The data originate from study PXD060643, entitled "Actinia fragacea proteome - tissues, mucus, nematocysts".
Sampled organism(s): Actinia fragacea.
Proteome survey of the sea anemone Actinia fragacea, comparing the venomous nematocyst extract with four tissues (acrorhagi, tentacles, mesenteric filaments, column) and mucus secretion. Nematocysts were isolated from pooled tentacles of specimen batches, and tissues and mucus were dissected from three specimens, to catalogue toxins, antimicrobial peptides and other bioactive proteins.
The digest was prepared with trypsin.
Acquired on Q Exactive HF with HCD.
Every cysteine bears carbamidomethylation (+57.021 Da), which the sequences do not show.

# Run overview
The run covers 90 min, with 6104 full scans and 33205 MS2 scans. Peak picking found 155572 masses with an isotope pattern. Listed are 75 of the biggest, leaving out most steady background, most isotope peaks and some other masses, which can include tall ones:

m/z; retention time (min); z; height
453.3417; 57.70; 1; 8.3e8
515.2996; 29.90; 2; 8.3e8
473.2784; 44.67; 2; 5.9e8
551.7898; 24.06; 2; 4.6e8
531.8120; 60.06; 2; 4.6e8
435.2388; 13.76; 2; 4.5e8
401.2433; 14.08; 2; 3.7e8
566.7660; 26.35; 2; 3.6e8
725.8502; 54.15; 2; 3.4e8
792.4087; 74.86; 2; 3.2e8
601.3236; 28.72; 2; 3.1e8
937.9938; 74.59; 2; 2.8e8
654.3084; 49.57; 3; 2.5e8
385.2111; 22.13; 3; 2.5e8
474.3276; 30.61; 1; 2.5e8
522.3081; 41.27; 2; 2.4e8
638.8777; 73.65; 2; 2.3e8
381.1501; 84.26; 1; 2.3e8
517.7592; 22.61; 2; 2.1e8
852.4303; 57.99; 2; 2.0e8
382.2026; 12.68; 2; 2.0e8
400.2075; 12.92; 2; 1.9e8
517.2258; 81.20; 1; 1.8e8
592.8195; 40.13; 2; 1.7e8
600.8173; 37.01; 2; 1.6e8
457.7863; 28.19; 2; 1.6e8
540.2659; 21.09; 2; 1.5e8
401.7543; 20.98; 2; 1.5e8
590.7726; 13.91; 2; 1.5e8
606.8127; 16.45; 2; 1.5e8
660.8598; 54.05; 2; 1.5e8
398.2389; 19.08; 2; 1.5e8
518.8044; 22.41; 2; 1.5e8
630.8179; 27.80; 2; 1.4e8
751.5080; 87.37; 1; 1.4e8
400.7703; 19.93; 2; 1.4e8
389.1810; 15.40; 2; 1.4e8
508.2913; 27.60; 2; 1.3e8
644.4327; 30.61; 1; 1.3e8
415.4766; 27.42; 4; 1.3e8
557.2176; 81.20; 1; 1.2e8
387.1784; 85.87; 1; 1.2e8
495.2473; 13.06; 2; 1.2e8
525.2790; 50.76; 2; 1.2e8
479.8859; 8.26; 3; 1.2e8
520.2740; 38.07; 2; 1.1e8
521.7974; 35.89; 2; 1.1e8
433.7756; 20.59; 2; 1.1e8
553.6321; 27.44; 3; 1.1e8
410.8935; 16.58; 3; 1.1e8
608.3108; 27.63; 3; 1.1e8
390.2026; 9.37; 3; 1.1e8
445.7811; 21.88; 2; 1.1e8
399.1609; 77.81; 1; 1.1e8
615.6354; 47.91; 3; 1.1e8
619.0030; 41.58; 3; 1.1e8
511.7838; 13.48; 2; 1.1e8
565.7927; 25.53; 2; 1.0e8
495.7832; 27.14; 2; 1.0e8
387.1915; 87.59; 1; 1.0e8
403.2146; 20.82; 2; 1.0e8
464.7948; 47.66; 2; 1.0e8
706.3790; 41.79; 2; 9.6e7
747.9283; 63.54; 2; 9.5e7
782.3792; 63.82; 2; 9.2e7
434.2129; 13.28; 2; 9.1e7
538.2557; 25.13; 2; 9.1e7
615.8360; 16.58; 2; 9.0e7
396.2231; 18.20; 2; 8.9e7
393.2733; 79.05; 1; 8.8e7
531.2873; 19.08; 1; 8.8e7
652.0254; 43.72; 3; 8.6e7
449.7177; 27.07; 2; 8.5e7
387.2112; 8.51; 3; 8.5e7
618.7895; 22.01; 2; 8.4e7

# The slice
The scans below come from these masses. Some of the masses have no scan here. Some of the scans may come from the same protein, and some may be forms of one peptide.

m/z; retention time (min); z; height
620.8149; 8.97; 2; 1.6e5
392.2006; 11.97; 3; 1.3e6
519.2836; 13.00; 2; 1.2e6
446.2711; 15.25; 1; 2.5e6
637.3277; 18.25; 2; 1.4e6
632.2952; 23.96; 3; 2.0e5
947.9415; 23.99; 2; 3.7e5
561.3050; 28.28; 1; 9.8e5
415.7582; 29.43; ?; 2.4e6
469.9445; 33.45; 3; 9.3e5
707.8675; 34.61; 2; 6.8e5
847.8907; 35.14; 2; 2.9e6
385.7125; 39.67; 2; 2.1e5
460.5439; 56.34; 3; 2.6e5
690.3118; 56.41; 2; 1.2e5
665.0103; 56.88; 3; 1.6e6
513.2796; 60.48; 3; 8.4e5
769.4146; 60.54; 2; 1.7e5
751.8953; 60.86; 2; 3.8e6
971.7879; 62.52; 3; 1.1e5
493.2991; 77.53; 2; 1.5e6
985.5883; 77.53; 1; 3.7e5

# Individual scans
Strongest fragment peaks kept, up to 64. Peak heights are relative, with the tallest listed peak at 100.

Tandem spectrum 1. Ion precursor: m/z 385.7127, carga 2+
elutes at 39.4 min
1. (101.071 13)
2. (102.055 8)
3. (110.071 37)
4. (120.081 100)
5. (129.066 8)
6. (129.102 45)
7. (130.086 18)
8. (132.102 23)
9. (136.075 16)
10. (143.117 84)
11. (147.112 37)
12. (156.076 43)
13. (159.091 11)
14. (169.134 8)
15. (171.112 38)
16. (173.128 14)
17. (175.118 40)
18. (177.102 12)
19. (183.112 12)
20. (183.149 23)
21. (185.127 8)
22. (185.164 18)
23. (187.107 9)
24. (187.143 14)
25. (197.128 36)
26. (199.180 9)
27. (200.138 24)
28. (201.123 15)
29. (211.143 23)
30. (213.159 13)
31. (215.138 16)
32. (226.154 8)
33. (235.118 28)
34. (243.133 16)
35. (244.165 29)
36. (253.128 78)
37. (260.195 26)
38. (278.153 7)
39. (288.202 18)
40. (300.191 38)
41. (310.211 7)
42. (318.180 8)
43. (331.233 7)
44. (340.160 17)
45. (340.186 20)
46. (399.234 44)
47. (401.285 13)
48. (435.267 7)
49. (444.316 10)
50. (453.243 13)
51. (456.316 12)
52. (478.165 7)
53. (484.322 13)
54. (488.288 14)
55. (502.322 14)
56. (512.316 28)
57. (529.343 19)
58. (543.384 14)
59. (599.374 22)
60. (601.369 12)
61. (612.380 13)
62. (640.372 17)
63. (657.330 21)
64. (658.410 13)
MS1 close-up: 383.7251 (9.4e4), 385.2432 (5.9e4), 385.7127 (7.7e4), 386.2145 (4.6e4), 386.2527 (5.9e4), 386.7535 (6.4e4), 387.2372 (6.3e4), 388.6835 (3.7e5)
Ions assigned: 156.076 = y1, 253.128 = y2, 340.160 = y3, 453.243 = y4, 657.330 = y6, 171.112 = b2, 318.180 = b3, 235.118 = y2-H2O, 143.117 = a2, 110.071 = imm(H), 120.081 = imm(F)
Ranking:
1) LGFLSPH: 0.99
Source protein: X-ray repair cross-complementing protein 5 (LOC116290096, A0A6P8H938, Actinia tenebrosa)

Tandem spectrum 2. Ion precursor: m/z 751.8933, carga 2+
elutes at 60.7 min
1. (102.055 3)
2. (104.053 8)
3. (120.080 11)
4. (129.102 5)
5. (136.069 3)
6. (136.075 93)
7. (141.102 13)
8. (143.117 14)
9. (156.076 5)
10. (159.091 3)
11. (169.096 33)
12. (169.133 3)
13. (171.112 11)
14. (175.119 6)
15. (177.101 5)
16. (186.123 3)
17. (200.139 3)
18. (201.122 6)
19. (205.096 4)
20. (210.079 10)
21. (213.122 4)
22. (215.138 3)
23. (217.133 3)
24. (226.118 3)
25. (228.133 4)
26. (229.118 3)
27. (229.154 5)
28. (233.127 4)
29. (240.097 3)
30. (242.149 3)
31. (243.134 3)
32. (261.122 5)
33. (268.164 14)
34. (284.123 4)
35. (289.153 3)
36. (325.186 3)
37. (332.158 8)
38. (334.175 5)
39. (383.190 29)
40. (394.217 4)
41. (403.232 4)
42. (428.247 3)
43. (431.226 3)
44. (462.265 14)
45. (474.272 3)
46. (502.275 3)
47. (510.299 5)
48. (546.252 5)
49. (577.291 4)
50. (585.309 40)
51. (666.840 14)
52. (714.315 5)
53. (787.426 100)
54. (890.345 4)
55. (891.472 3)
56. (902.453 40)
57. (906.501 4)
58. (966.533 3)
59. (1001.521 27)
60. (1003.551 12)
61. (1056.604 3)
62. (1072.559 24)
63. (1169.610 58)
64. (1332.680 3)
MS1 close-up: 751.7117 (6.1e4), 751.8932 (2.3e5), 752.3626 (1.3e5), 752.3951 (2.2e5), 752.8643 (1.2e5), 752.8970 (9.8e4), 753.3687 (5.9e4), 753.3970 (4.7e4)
Ions assigned: 175.119 = y1, 462.265 = y4, 577.291 = y5, 787.426 = y7, 394.217 = y7++, 902.453 = y8, 1001.521 = y9, 1072.559 = y10, 1169.610 = y11, 585.309 = y11++, 1332.680 = y12, 666.840 = y12++, 171.112 = b2, 334.175 = b3, 431.226 = b4, 143.117 = a2, 403.232 = a4, 141.102 = int PA-CO, 169.096 = int PA, 201.122 = int SI, 229.118 = int LD, 233.127 = int YP-CO, 261.122 = int YP, 268.164 = int PAV, 332.158 = int YPA, 383.190 = int PAVD, 136.075 = imm(Y)
Ranking:
1) GIYPAVDPLDSISR: 0.99
Source protein: ATP synthase subunit beta (LOC116305101, A0A6P8IV21, Actinia tenebrosa)

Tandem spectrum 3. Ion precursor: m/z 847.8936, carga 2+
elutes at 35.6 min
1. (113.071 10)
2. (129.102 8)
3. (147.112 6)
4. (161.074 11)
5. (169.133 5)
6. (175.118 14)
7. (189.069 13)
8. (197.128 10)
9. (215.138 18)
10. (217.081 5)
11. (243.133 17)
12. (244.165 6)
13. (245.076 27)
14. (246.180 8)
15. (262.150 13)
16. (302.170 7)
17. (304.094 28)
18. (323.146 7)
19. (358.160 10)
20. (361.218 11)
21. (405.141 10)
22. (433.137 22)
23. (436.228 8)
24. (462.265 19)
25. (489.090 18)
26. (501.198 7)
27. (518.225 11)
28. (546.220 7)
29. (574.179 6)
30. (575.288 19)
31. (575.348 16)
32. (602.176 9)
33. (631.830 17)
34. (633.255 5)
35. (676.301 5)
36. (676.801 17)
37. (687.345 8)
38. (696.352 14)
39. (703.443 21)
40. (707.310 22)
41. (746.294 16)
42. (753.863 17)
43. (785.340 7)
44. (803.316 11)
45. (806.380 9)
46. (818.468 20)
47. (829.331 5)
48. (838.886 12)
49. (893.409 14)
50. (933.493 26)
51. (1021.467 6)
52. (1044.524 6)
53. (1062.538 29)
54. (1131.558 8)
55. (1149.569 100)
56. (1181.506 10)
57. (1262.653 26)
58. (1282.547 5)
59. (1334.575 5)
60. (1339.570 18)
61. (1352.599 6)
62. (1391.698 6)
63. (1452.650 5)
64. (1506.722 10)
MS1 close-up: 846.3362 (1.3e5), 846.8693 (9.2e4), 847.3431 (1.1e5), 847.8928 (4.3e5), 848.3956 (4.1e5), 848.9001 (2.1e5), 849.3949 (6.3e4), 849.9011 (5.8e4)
Ions assigned: 175.118 = y1, 262.150 = y2, 361.218 = y3, 462.265 = y4, 575.348 = y5, 703.443 = y6, 818.468 = y7, 933.493 = y8, 1062.538 = y9, 1149.569 = y10, 575.288 = y10++, 1262.653 = y11, 631.830 = y11++, 1391.698 = y12, 696.352 = y12++, 1506.722 = y13, 753.863 = y13++, 189.069 = b2, 304.094 = b3, 433.137 = b4, 546.220 = b5, 633.255 = b6, 1334.575 = b12, 1044.524 = y9-H2O, 1131.558 = y10-H2O, 687.345 = y12-H2O++, 161.074 = a2, 405.141 = a4, 518.225 = a5, 838.886 = precursor-H2O++, 197.128 = int LT-H2O, 215.138 = int LT, 217.081 = int SE, 243.133 = int EL, 245.076 = int DE, 358.160 = int DEL
Ranking:
1) GMDELSEDDKLTVSR: 0.99
Source protein: ATP synthase subunit beta (LOC116305101, A0A6P8IV21, Actinia tenebrosa)

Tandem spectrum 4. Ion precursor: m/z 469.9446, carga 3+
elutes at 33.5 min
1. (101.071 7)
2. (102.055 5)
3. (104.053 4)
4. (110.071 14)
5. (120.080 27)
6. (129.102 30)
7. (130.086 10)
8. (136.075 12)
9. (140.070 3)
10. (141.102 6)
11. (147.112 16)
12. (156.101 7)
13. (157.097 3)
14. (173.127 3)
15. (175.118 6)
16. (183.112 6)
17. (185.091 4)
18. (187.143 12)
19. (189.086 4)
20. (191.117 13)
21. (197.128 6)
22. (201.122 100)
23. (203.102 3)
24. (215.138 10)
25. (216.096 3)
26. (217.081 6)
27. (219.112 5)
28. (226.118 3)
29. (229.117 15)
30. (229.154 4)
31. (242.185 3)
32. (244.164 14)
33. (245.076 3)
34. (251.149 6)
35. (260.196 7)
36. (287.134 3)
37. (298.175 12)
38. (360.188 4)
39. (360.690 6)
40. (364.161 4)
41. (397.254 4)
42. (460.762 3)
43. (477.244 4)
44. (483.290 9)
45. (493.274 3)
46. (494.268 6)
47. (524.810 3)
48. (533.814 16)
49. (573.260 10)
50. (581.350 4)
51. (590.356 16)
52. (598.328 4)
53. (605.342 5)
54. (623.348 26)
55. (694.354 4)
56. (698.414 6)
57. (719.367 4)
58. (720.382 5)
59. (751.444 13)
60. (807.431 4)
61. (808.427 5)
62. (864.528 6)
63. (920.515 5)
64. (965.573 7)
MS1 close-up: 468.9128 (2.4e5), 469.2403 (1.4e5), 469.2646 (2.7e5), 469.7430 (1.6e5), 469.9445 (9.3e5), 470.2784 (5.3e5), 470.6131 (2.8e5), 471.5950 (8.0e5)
Ions assigned: 147.112 = y1, 260.196 = y2, 397.254 = y3, 623.348 = y5, 751.444 = y6, 864.528 = y7, 965.573 = y8, 483.290 = y8++, 533.814 = y9++, 590.356 = y10++, 229.117 = b2, 129.102 = y1-H2O, 130.086 = y1-NH3, 242.185 = y2-H2O, 605.342 = y5-H2O, 524.810 = y9-H2O++, 581.350 = y10-H2O++, 201.122 = a2, 185.091 = int TT-H2O, 187.143 = int LT-CO, 197.128 = int LT-H2O, 203.102 = int TT, 215.138 = int LT, 251.149 = int HI, 364.161 = int PEH, 477.244 = int PEHI, 102.055 = imm(E), 110.071 = imm(H)
Ranking:
1) DILTTIKPEHIK: 0.99
Source protein: Ciliary-associated calcium-binding coiled-coil protein 1-like isoform X1 (LOC116299616, A0A6P8IAE4, Actinia tenebrosa)

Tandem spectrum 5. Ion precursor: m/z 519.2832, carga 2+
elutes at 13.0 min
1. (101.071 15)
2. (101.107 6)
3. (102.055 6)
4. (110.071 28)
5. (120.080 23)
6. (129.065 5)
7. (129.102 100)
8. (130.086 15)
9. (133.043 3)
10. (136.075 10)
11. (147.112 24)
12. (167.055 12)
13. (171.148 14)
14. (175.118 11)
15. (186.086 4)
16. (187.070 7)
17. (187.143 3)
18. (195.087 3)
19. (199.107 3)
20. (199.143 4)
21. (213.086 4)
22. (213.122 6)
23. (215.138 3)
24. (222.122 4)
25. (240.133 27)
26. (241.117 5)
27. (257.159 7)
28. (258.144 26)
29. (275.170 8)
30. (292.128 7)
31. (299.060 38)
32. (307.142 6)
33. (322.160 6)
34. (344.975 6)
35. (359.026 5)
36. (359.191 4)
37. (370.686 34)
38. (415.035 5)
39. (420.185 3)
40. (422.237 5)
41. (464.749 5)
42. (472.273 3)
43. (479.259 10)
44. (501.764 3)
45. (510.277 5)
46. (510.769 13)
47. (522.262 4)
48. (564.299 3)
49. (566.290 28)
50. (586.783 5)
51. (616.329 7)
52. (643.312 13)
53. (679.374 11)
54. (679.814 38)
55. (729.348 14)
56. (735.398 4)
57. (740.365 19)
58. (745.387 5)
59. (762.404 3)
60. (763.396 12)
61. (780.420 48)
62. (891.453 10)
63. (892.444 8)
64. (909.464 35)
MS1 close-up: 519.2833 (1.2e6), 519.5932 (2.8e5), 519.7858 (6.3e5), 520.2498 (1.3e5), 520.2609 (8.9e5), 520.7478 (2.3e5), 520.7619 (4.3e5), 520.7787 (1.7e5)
Ions assigned: 147.112 = y1, 275.170 = y2, 422.237 = y3, 479.259 = y4, 240.133 = y4++, 566.290 = y5, 679.374 = y6, 780.420 = y7, 909.464 = y8, 258.144 = b2, 359.191 = b3, 472.273 = b4, 616.329 = b6, 763.396 = b7, 891.453 = b8, 129.102 = y1-H2O, 130.086 = y1-NH3, 257.159 = y2-H2O, 762.404 = y7-H2O, 892.444 = y8-NH3, 241.117 = b2-NH3, 745.387 = b7-H2O, 101.107 = a1, 735.398 = a7, 510.277 = precursor-H2O++, 510.769 = precursor-NH3++, 187.143 = int TI-CO, 215.138 = int TI, 292.128 = int SGF, 420.185 = int SGFQ, 101.071 = imm(Q), 102.055 = imm(E), 120.080 = imm(F)
Ranking:
1) KETISGFQK: 0.99
Source protein: ATP synthase subunit beta (LOC116305101, A0A6P8IV21, Actinia tenebrosa)

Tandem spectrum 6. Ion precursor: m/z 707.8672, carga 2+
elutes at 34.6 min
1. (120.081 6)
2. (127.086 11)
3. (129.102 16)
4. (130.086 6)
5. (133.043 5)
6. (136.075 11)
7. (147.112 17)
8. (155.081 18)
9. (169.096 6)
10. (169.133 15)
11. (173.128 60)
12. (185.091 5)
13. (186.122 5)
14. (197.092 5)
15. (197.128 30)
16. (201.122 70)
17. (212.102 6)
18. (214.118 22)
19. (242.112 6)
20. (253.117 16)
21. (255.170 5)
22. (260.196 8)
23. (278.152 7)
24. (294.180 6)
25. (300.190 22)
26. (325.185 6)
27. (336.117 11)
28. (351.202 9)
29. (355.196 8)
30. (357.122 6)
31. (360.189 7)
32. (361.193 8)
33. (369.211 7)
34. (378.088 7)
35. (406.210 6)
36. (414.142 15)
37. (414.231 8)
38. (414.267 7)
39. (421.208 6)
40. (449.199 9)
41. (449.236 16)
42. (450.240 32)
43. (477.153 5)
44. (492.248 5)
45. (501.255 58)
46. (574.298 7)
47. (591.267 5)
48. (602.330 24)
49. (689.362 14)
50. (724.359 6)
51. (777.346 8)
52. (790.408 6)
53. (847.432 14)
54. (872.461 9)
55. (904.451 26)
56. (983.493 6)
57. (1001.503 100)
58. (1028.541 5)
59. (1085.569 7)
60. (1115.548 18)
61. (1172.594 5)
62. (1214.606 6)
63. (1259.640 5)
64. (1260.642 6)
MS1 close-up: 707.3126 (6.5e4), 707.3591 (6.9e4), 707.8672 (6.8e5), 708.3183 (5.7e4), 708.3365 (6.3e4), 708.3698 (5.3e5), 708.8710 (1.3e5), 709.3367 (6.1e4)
Ions assigned: 147.112 = y1, 278.152 = y2, 406.210 = y3, 602.330 = y5, 689.362 = y6, 790.408 = y7, 847.432 = y8, 904.451 = y9, 1001.503 = y10, 501.255 = y10++, 1115.548 = y11, 1214.606 = y12, 201.122 = b2, 300.190 = b3, 414.231 = b4, 129.102 = y1-H2O, 130.086 = y1-NH3, 983.493 = y10-H2O, 492.248 = y10-H2O++, 173.128 = a2, 127.086 = int PG-CO, 155.081 = int PG, 169.133 = int PV-CO, 185.091 = int SP, 186.122 = int VN-CO, 197.128 = int PV, 212.102 = int NP, 214.118 = int VN, 325.185 = int PVQ
Ranking:
1) SIVNPGGTSPVQMK: 0.99
Source protein: Uncharacterized protein LOC116288713 (LOC116288713, A0A6P8H7G0, Actinia tenebrosa)

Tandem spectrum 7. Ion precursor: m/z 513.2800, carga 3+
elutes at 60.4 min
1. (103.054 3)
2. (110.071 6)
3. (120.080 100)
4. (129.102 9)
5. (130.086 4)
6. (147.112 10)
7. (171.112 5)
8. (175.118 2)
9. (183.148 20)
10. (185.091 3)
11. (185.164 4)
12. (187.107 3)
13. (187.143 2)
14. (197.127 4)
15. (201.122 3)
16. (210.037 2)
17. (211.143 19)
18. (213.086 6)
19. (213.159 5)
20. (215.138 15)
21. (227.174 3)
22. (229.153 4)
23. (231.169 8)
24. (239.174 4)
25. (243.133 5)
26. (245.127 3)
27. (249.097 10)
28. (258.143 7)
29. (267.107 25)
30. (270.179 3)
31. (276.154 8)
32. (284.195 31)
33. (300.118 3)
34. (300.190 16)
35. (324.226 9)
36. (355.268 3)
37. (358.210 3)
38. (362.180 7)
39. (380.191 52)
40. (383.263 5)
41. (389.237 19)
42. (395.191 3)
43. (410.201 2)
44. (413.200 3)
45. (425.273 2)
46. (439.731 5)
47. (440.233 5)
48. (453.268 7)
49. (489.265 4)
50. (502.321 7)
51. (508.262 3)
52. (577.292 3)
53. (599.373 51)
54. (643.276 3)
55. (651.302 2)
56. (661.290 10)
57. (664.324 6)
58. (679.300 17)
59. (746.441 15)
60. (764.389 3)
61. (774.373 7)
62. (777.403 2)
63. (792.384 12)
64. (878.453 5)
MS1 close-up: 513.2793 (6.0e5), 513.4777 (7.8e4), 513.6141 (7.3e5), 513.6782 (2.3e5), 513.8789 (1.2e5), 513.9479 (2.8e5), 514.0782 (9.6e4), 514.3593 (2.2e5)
Ions assigned: 147.112 = y1, 276.154 = y2, 389.237 = y3, 502.321 = y4, 599.373 = y5, 300.190 = y5++, 746.441 = y6, 267.107 = b2, 380.191 = b3, 679.300 = b6, 792.384 = b7, 129.102 = y1-H2O, 130.086 = y1-NH3, 258.143 = y2-H2O, 249.097 = b2-H2O, 362.180 = b3-H2O, 661.290 = b6-H2O, 774.373 = b7-H2O, 651.302 = a6, 764.389 = a7, 183.148 = int IP-CO, 185.091 = int PD-CO, 201.122 = int SL, 211.143 = int IP, 213.086 = int PD, 215.138 = int LE-CO, 227.174 = int IL, 243.133 = int LE, 245.127 = int FP, 300.118 = int PDS, 324.226 = int PIL, 358.210 = int LFP, 413.200 = int IPDS, 453.268 = int PILE, 110.071 = imm(H), 120.080 = imm(F)
Ranking:
1) EHIPDSLFPILEK: 0.99
Source protein: Uncharacterized protein LOC116290211 (LOC116290211, A0A6P8H9E5, Actinia tenebrosa)

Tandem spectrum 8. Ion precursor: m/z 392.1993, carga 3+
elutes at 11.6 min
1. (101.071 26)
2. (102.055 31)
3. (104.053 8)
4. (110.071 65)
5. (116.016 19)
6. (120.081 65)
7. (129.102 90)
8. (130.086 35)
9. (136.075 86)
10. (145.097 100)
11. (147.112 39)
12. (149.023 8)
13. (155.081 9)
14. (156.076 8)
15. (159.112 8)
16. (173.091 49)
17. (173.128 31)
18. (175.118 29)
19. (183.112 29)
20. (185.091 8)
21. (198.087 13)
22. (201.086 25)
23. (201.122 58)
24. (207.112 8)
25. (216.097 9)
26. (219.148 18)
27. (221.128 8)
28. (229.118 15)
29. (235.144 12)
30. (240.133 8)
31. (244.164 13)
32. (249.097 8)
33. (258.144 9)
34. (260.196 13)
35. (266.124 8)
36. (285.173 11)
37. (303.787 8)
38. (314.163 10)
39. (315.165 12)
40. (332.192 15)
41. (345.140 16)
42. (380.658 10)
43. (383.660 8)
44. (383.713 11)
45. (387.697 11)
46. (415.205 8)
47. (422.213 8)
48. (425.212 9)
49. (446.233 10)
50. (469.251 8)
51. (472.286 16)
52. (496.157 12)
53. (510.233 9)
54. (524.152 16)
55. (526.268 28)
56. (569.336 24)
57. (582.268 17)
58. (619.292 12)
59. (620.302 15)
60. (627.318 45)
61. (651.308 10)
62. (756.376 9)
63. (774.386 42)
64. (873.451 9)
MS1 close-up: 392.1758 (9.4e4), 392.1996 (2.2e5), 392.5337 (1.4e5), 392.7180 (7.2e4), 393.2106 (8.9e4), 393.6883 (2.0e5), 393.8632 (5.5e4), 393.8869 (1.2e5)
Ions assigned: 147.112 = y1, 332.192 = y3, 469.251 = y4, 526.268 = y5, 627.318 = y6, 314.163 = y6++, 774.386 = y7, 387.697 = y7++, 873.451 = y8, 173.091 = b2, 129.102 = y1-H2O, 130.086 = y1-NH3, 315.165 = y3-NH3, 756.376 = y7-H2O, 155.081 = b2-H2O, 145.097 = a2, 101.071 = imm(Q), 102.055 = imm(E), 110.071 = imm(H), 120.081 = imm(F)
Ranking:
1) TAEVFTGHQGK: 0.99
Source protein: ATP synthase subunit beta (LOC116305101, A0A6P8IV21, Actinia tenebrosa)

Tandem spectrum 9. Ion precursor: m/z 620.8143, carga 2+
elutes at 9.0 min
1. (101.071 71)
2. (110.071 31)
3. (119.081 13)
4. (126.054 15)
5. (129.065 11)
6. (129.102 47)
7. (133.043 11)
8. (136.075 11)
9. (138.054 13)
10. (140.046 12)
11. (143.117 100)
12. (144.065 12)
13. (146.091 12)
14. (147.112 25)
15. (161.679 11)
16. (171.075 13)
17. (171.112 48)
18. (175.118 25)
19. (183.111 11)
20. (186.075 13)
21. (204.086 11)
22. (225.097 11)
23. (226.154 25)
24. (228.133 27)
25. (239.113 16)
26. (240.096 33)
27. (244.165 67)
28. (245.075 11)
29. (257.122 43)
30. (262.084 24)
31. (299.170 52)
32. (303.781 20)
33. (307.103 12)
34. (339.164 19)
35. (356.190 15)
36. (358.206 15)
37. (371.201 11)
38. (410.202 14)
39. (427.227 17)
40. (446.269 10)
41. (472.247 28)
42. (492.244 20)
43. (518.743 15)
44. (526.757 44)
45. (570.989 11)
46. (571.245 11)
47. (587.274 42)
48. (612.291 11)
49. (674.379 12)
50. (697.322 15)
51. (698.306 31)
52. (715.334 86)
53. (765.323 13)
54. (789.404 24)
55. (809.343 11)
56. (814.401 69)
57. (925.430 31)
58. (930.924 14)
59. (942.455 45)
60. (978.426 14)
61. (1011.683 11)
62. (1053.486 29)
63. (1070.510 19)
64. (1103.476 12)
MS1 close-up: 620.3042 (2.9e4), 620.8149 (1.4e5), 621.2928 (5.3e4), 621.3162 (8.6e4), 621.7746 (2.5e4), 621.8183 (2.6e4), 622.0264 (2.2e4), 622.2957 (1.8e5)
Ions assigned: 147.112 = y1, 244.165 = y2, 358.206 = y3, 472.247 = y4, 587.274 = y5, 715.334 = y6, 814.401 = y7, 942.455 = y8, 1070.510 = y9, 171.112 = b2, 299.170 = b3, 427.227 = b4, 129.102 = y1-H2O, 226.154 = y2-H2O, 697.322 = y6-H2O, 698.306 = y6-NH3, 925.430 = y8-NH3, 1053.486 = y9-NH3, 526.757 = y9-H2O++, 410.202 = b4-NH3, 143.117 = a2, 228.133 = int VQ, 257.122 = int QQ, 356.190 = int VQQ, 101.071 = imm(Q)
Ranking:
1) AVQQVQDNNPK: 0.99
Source protein: Uncharacterized protein LOC116288802 (LOC116288802, A0A6P8H8E5, Actinia tenebrosa)

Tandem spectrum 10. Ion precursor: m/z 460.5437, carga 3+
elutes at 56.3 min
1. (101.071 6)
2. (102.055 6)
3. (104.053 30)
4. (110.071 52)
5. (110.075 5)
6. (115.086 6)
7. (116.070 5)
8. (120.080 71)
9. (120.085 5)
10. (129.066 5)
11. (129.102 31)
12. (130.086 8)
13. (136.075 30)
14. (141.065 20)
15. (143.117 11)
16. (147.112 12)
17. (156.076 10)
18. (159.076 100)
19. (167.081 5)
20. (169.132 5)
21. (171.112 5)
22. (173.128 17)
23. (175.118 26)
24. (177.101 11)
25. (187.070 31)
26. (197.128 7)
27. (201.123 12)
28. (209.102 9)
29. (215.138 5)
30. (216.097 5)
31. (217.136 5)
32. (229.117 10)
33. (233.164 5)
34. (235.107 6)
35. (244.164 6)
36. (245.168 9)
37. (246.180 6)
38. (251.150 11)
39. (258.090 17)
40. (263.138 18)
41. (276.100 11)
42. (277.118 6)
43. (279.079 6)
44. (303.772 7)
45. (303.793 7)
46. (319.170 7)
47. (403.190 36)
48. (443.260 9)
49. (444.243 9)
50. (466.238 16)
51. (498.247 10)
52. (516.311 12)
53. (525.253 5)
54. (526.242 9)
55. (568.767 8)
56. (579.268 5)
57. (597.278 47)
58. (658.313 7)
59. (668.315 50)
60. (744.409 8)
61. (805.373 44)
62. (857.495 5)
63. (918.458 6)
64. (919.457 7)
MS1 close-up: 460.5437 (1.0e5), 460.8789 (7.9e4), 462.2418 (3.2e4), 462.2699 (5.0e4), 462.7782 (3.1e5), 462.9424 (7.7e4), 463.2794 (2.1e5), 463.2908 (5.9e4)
Ions assigned: 175.118 = y1, 319.170 = y3, 466.238 = y4, 597.278 = y5, 668.315 = y6, 805.373 = y7, 403.190 = y7++, 918.458 = y8, 525.253 = y9++, 568.767 = y10++, 187.070 = b2, 579.268 = y5-H2O, 159.076 = a2, 216.097 = a3, 101.071 = int AG-CO, 129.066 = int AG, 209.102 = int HA, 235.107 = int FS, 251.150 = int LH, 258.090 = int GSM-H2O, 276.100 = int GSM, 104.053 = imm(M), 110.071 = imm(H), 120.080 = imm(F), 919.457 = y8 13C
Ranking:
1) DAGSMLHAMFSGR: 0.99
Source protein: Uncharacterized protein LOC116288713 (LOC116288713, A0A6P8H7G0, Actinia tenebrosa)

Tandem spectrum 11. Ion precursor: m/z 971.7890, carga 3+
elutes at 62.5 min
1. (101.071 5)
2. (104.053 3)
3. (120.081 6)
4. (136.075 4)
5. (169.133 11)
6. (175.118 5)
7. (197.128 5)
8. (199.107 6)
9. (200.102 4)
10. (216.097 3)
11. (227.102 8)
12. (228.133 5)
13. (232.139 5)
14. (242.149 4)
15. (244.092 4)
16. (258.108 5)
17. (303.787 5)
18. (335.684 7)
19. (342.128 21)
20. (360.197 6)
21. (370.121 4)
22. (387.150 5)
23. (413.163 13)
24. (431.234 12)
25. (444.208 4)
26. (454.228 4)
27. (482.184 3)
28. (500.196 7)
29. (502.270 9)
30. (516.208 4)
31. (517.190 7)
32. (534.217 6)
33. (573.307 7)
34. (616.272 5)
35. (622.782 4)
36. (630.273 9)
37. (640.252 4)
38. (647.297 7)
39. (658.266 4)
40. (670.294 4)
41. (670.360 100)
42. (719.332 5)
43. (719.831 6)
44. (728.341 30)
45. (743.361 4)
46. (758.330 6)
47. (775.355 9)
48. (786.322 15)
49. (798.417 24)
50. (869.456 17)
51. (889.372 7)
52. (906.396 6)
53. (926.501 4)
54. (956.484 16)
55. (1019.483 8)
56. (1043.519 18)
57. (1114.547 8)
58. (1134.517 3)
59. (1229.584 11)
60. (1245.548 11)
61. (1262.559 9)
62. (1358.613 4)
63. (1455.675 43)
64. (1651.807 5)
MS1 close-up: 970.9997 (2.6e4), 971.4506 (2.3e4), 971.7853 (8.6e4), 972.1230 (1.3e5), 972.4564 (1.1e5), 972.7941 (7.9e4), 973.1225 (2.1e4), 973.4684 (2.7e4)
Ions assigned: 175.118 = y1, 232.139 = y2, 360.197 = y3, 431.234 = y4, 502.270 = y5, 573.307 = y6, 670.360 = y7, 335.684 = y7++, 798.417 = y8, 869.456 = y9, 956.484 = y10, 1043.519 = y11, 1114.547 = y12, 1229.584 = y13, 1358.613 = y14, 1455.675 = y15, 728.341 = y15++, 1651.807 = y17, 258.108 = b2, 387.150 = b3, 534.217 = b4, 647.297 = b5, 775.355 = b6, 906.396 = b7, 1019.483 = b8, 1262.559 = b10, 719.332 = y15-H2O++, 719.831 = y15-NH3++, 370.121 = b3-NH3, 516.208 = b4-H2O, 517.190 = b4-NH3, 630.273 = b5-NH3, 758.330 = b6-NH3, 889.372 = b7-NH3, 1245.548 = b10-NH3, 101.071 = a1, 169.133 = int PV-CO, 197.128 = int PV, 199.107 = int EP-CO, 200.102 = int AQ, 216.097 = int NE-CO, 227.102 = int EP, 228.133 = int LN, 242.149 = int IQ, 244.092 = int NE, 342.128 = int PED, 413.163 = int PEDA, 454.228 = int LNEP, 500.196 = int PEDAS, 104.053 = imm(M), 120.081 = imm(F)
Ranking:
1) QEEFIQMLNEPVPEDASSAQPAAAQGR: 0.99
Source protein: UV excision repair protein RAD23 (LOC116298505, A0A6P8I2V1, Actinia tenebrosa)

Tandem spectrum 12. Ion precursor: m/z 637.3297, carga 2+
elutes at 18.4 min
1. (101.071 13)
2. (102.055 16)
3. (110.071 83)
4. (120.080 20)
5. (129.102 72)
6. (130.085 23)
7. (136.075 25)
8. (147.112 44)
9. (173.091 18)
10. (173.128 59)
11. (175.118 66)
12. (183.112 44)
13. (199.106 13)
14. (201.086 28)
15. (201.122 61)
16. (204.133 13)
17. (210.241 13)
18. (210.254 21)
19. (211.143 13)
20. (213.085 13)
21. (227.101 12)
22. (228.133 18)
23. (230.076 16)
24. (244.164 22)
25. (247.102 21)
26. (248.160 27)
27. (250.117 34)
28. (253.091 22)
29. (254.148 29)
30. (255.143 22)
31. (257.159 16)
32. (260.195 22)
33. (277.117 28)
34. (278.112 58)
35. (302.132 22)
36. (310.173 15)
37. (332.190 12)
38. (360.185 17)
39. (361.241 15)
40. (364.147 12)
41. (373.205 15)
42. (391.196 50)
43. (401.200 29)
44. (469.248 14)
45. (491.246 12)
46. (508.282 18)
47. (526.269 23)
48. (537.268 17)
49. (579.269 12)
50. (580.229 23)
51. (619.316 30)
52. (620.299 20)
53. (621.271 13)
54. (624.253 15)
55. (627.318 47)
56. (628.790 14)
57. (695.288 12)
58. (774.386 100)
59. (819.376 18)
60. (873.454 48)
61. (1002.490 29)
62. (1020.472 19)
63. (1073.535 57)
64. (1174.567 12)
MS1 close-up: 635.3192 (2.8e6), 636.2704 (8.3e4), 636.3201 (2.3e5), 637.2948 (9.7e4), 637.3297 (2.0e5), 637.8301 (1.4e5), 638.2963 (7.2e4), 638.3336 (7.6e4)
Compared with scan 8, the neutral mass is about 99.07 Da heavier. Shared peaks include that scan's y1, y3, y4, y5, y6, y7 and y8.
Ions assigned: 147.112 = y1, 204.133 = y2, 332.190 = y3, 469.248 = y4, 526.269 = y5, 627.318 = y6, 774.386 = y7, 873.454 = y8, 1002.490 = y9, 1073.535 = y10, 537.268 = y10++, 1174.567 = y11, 201.122 = b2, 401.200 = b4, 129.102 = y1-H2O, 130.085 = y1-NH3, 183.112 = b2-H2O, 254.148 = b3-H2O, 173.128 = a2, 244.164 = a3, 373.205 = a4, 173.091 = int TA, 201.086 = int AE, 302.132 = int TAE, 101.071 = imm(Q), 102.055 = imm(E), 110.071 = imm(H), 120.080 = imm(F)
Ranking:
1) VTAEVFTGHQGK: 0.99
Source protein: ATP synthase subunit beta (LOC116305101, A0A6P8IV21, Actinia tenebrosa)

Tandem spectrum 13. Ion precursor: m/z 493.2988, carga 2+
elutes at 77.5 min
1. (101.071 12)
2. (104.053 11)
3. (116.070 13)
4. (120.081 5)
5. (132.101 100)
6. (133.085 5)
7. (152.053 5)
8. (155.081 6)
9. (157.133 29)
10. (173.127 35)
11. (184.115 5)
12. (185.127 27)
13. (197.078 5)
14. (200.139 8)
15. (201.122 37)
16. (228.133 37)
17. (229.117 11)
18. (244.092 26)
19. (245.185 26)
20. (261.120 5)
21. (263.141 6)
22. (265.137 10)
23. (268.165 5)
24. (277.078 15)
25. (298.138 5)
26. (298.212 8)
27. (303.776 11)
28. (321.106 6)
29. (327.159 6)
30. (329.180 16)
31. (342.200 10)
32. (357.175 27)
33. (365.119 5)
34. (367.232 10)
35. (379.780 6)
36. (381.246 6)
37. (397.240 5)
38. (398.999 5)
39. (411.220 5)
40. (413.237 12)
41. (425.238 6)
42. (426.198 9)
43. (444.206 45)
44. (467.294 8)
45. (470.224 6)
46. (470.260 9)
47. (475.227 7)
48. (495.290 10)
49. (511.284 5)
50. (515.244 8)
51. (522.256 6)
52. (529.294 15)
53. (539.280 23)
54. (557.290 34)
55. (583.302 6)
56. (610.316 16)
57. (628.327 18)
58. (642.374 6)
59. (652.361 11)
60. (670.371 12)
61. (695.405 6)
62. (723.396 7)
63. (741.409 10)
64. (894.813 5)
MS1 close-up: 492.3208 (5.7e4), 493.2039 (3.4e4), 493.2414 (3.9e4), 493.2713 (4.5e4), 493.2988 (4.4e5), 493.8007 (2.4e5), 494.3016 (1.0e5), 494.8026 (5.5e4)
Ions assigned: 132.101 = y1, 245.185 = y2, 201.122 = b2, 329.180 = b3, 444.206 = b4, 557.290 = b5, 670.371 = b6, 741.409 = b7, 298.212 = y3-H2O, 426.198 = b4-H2O, 539.280 = b5-H2O, 652.361 = b6-H2O, 723.396 = b7-H2O, 173.127 = a2, 529.294 = a5, 642.374 = a6, 157.133 = int IA-CO, 185.127 = int IA, 229.117 = int DI, 244.092 = int QD, 342.200 = int DII, 357.175 = int LQD, 413.237 = int DIIA, 470.260 = int LQDI, 101.071 = imm(Q)
Ranking:
1) SLQDIIAIL: 0.99
Source protein: ATP synthase subunit beta (LOC116305101, A0A6P8IV21, Actinia tenebrosa)

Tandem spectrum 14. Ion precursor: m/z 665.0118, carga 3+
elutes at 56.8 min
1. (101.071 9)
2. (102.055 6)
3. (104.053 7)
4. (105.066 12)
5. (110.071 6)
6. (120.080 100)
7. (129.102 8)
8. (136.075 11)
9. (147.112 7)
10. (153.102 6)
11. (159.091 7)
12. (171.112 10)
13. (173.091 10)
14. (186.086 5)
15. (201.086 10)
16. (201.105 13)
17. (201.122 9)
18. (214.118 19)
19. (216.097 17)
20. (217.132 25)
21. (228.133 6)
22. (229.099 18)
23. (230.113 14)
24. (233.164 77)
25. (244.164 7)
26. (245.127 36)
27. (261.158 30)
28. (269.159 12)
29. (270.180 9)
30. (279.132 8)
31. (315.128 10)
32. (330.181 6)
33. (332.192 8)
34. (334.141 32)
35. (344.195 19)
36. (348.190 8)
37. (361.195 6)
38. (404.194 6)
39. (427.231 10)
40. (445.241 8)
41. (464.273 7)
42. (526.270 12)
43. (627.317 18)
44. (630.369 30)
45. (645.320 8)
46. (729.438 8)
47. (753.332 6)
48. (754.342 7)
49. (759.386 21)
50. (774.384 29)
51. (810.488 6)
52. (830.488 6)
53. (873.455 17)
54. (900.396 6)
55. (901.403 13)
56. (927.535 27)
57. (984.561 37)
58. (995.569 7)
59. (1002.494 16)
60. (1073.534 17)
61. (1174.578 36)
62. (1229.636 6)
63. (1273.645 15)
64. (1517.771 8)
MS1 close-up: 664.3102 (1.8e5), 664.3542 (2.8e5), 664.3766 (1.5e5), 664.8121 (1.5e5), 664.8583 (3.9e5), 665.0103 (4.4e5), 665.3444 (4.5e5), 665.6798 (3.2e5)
Relative to scan 12, the neutral mass is about 719.37 Da heavier. Shared peaks include that scan's y3, y5, y6, y7, y8, y9, y10 and y11.
Ions assigned: 147.112 = y1, 332.192 = y3, 526.270 = y5, 627.317 = y6, 774.384 = y7, 873.455 = y8, 1002.494 = y9, 1073.534 = y10, 1174.578 = y11, 1273.645 = y12, 1517.771 = y14, 759.386 = y14++, 261.158 = b2, 348.190 = b3, 129.102 = y1-H2O, 330.181 = b3-H2O, 233.164 = a2, 173.091 = int TA, 186.086 = int QG, 201.086 = int AE, 201.122 = int LS, 216.097 = int SQ, 217.132 = int PF-CO, 245.127 = int PF, 344.195 = int PFV, 445.241 = int PFVT, 645.320 = int PFVTAE, 101.071 = imm(Q), 102.055 = imm(E), 110.071 = imm(H), 120.080 = imm(F)
Ranking:
1) FLSQPFVTAEVFTGHQGK: 0.99
Source protein: ATP synthase subunit beta (LOC116305101, A0A6P8IV21, Actinia tenebrosa)

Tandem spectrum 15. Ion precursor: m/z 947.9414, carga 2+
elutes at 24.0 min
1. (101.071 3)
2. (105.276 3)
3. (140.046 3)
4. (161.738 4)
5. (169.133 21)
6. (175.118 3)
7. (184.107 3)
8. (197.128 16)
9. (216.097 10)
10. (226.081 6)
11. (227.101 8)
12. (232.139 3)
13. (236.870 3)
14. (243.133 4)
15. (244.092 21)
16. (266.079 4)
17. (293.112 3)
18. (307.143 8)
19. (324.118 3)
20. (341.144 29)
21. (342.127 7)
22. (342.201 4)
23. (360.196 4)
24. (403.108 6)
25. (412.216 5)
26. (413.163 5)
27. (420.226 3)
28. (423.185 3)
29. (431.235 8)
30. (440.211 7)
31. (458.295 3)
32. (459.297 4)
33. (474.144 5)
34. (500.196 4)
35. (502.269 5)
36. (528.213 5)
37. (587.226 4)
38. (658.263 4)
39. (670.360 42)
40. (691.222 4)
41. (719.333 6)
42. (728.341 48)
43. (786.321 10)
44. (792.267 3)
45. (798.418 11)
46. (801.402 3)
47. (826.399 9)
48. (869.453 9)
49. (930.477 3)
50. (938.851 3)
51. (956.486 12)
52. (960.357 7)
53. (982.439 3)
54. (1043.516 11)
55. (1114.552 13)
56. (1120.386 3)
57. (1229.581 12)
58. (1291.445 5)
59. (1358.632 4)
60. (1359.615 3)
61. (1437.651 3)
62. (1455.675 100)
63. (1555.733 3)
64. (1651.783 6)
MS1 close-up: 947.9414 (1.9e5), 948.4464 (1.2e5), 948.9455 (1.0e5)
Compared with scan 11, this peptide measures about 1018.48 Da lighter. The peaks in common include scan 11's y10, y11, y12, y13, y14, y15, y15++ and y17.
Ions assigned: 175.118 = y1, 232.139 = y2, 360.196 = y3, 431.235 = y4, 502.269 = y5, 670.360 = y7, 798.418 = y8, 869.453 = y9, 956.486 = y10, 1043.516 = y11, 1114.552 = y12, 1229.581 = y13, 1358.632 = y14, 1455.675 = y15, 728.341 = y15++, 1651.783 = y17, 826.399 = y17++, 244.092 = b2, 341.144 = b3, 440.211 = b4, 719.333 = y15-H2O++, 226.081 = b2-H2O, 324.118 = b3-NH3, 423.185 = b4-NH3, 216.097 = a2, 412.216 = a4, 169.133 = int PV-CO, 197.128 = int PV, 227.101 = int EP, 342.127 = int PED, 413.163 = int PEDA, 500.196 = int PEDAS, 587.226 = int PEDASS, 101.071 = imm(Q)
Ranking:
1) NEPVPEDASSAQPAAAQGR: 0.99
Source protein: UV excision repair protein RAD23 (LOC116298505, A0A6P8I2V1, Actinia tenebrosa)

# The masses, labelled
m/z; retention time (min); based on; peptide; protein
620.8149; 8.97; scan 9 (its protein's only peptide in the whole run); AVQQVQDNNPK; Uncharacterized protein LOC116288802 (A0A6P8H8E5) (rests on one peptide)
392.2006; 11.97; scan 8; TAEVFTGHQGK; ATP synthase subunit beta (A0A6P8IV21)
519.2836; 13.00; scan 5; KETISGFQK; ATP synthase subunit beta (A0A6P8IV21)
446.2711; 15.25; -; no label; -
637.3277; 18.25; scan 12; VTAEVFTGHQGK; ATP synthase subunit beta (A0A6P8IV21)
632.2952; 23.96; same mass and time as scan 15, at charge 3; NEPVPEDASSAQPAAAQGR; UV excision repair protein RAD23 (A0A6P8I2V1)
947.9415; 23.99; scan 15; NEPVPEDASSAQPAAAQGR; UV excision repair protein RAD23 (A0A6P8I2V1)
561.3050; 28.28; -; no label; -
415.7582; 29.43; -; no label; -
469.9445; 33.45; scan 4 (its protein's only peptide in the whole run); DILTTIKPEHIK; Ciliary-associated calcium-binding coiled-coil protein 1-like isoform X1 (A0A6P8IAE4) (rests on one peptide)
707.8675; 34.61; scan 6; SIVNPGGTSPVQMK; Uncharacterized protein LOC116288713 (A0A6P8H7G0)
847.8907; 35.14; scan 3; GMDELSEDDKLTVSR; ATP synthase subunit beta (A0A6P8IV21)
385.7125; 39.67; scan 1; LGFLSPH; X-ray repair cross-complementing protein 5 (A0A6P8H938)
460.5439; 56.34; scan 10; DAGSMLHAMFSGR; Uncharacterized protein LOC116288713 (A0A6P8H7G0)
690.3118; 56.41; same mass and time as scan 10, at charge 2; DAGSMLHAMFSGR; Uncharacterized protein LOC116288713 (A0A6P8H7G0)
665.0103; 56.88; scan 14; FLSQPFVTAEVFTGHQGK; ATP synthase subunit beta (A0A6P8IV21)
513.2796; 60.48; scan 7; EHIPDSLFPILEK; Uncharacterized protein LOC116290211 (A0A6P8H9E5)
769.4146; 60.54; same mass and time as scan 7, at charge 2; EHIPDSLFPILEK; Uncharacterized protein LOC116290211 (A0A6P8H9E5)
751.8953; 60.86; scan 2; GIYPAVDPLDSISR; ATP synthase subunit beta (A0A6P8IV21)
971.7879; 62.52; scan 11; QEEFIQMLNEPVPEDASSAQPAAAQGR; UV excision repair protein RAD23 (A0A6P8I2V1)
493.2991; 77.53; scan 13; SLQDIIAIL; ATP synthase subunit beta (A0A6P8IV21)
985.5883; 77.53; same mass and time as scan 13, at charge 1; SLQDIIAIL; ATP synthase subunit beta (A0A6P8IV21)

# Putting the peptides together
- Scans 2, 3, 5, 8, 12, 13 and 14: 7 peptides of ATP synthase subunit beta (LOC116305101, A0A6P8IV21, Actinia tenebrosa). These scans cover residues 421-434, 461-484, 491-508 and 513-521 of its 556 residues.
- Scans 6 and 10: 2 peptides of Uncharacterized protein LOC116288713 (LOC116288713, A0A6P8H7G0, Actinia tenebrosa). These scans cover residues 83-95 and 1374-1387 of its 1460 residues.
- Scans 11 and 15: 2 peptides of UV excision repair protein RAD23 (LOC116298505, A0A6P8I2V1, Actinia tenebrosa). These scans cover residues 296-322 of its 397 residues.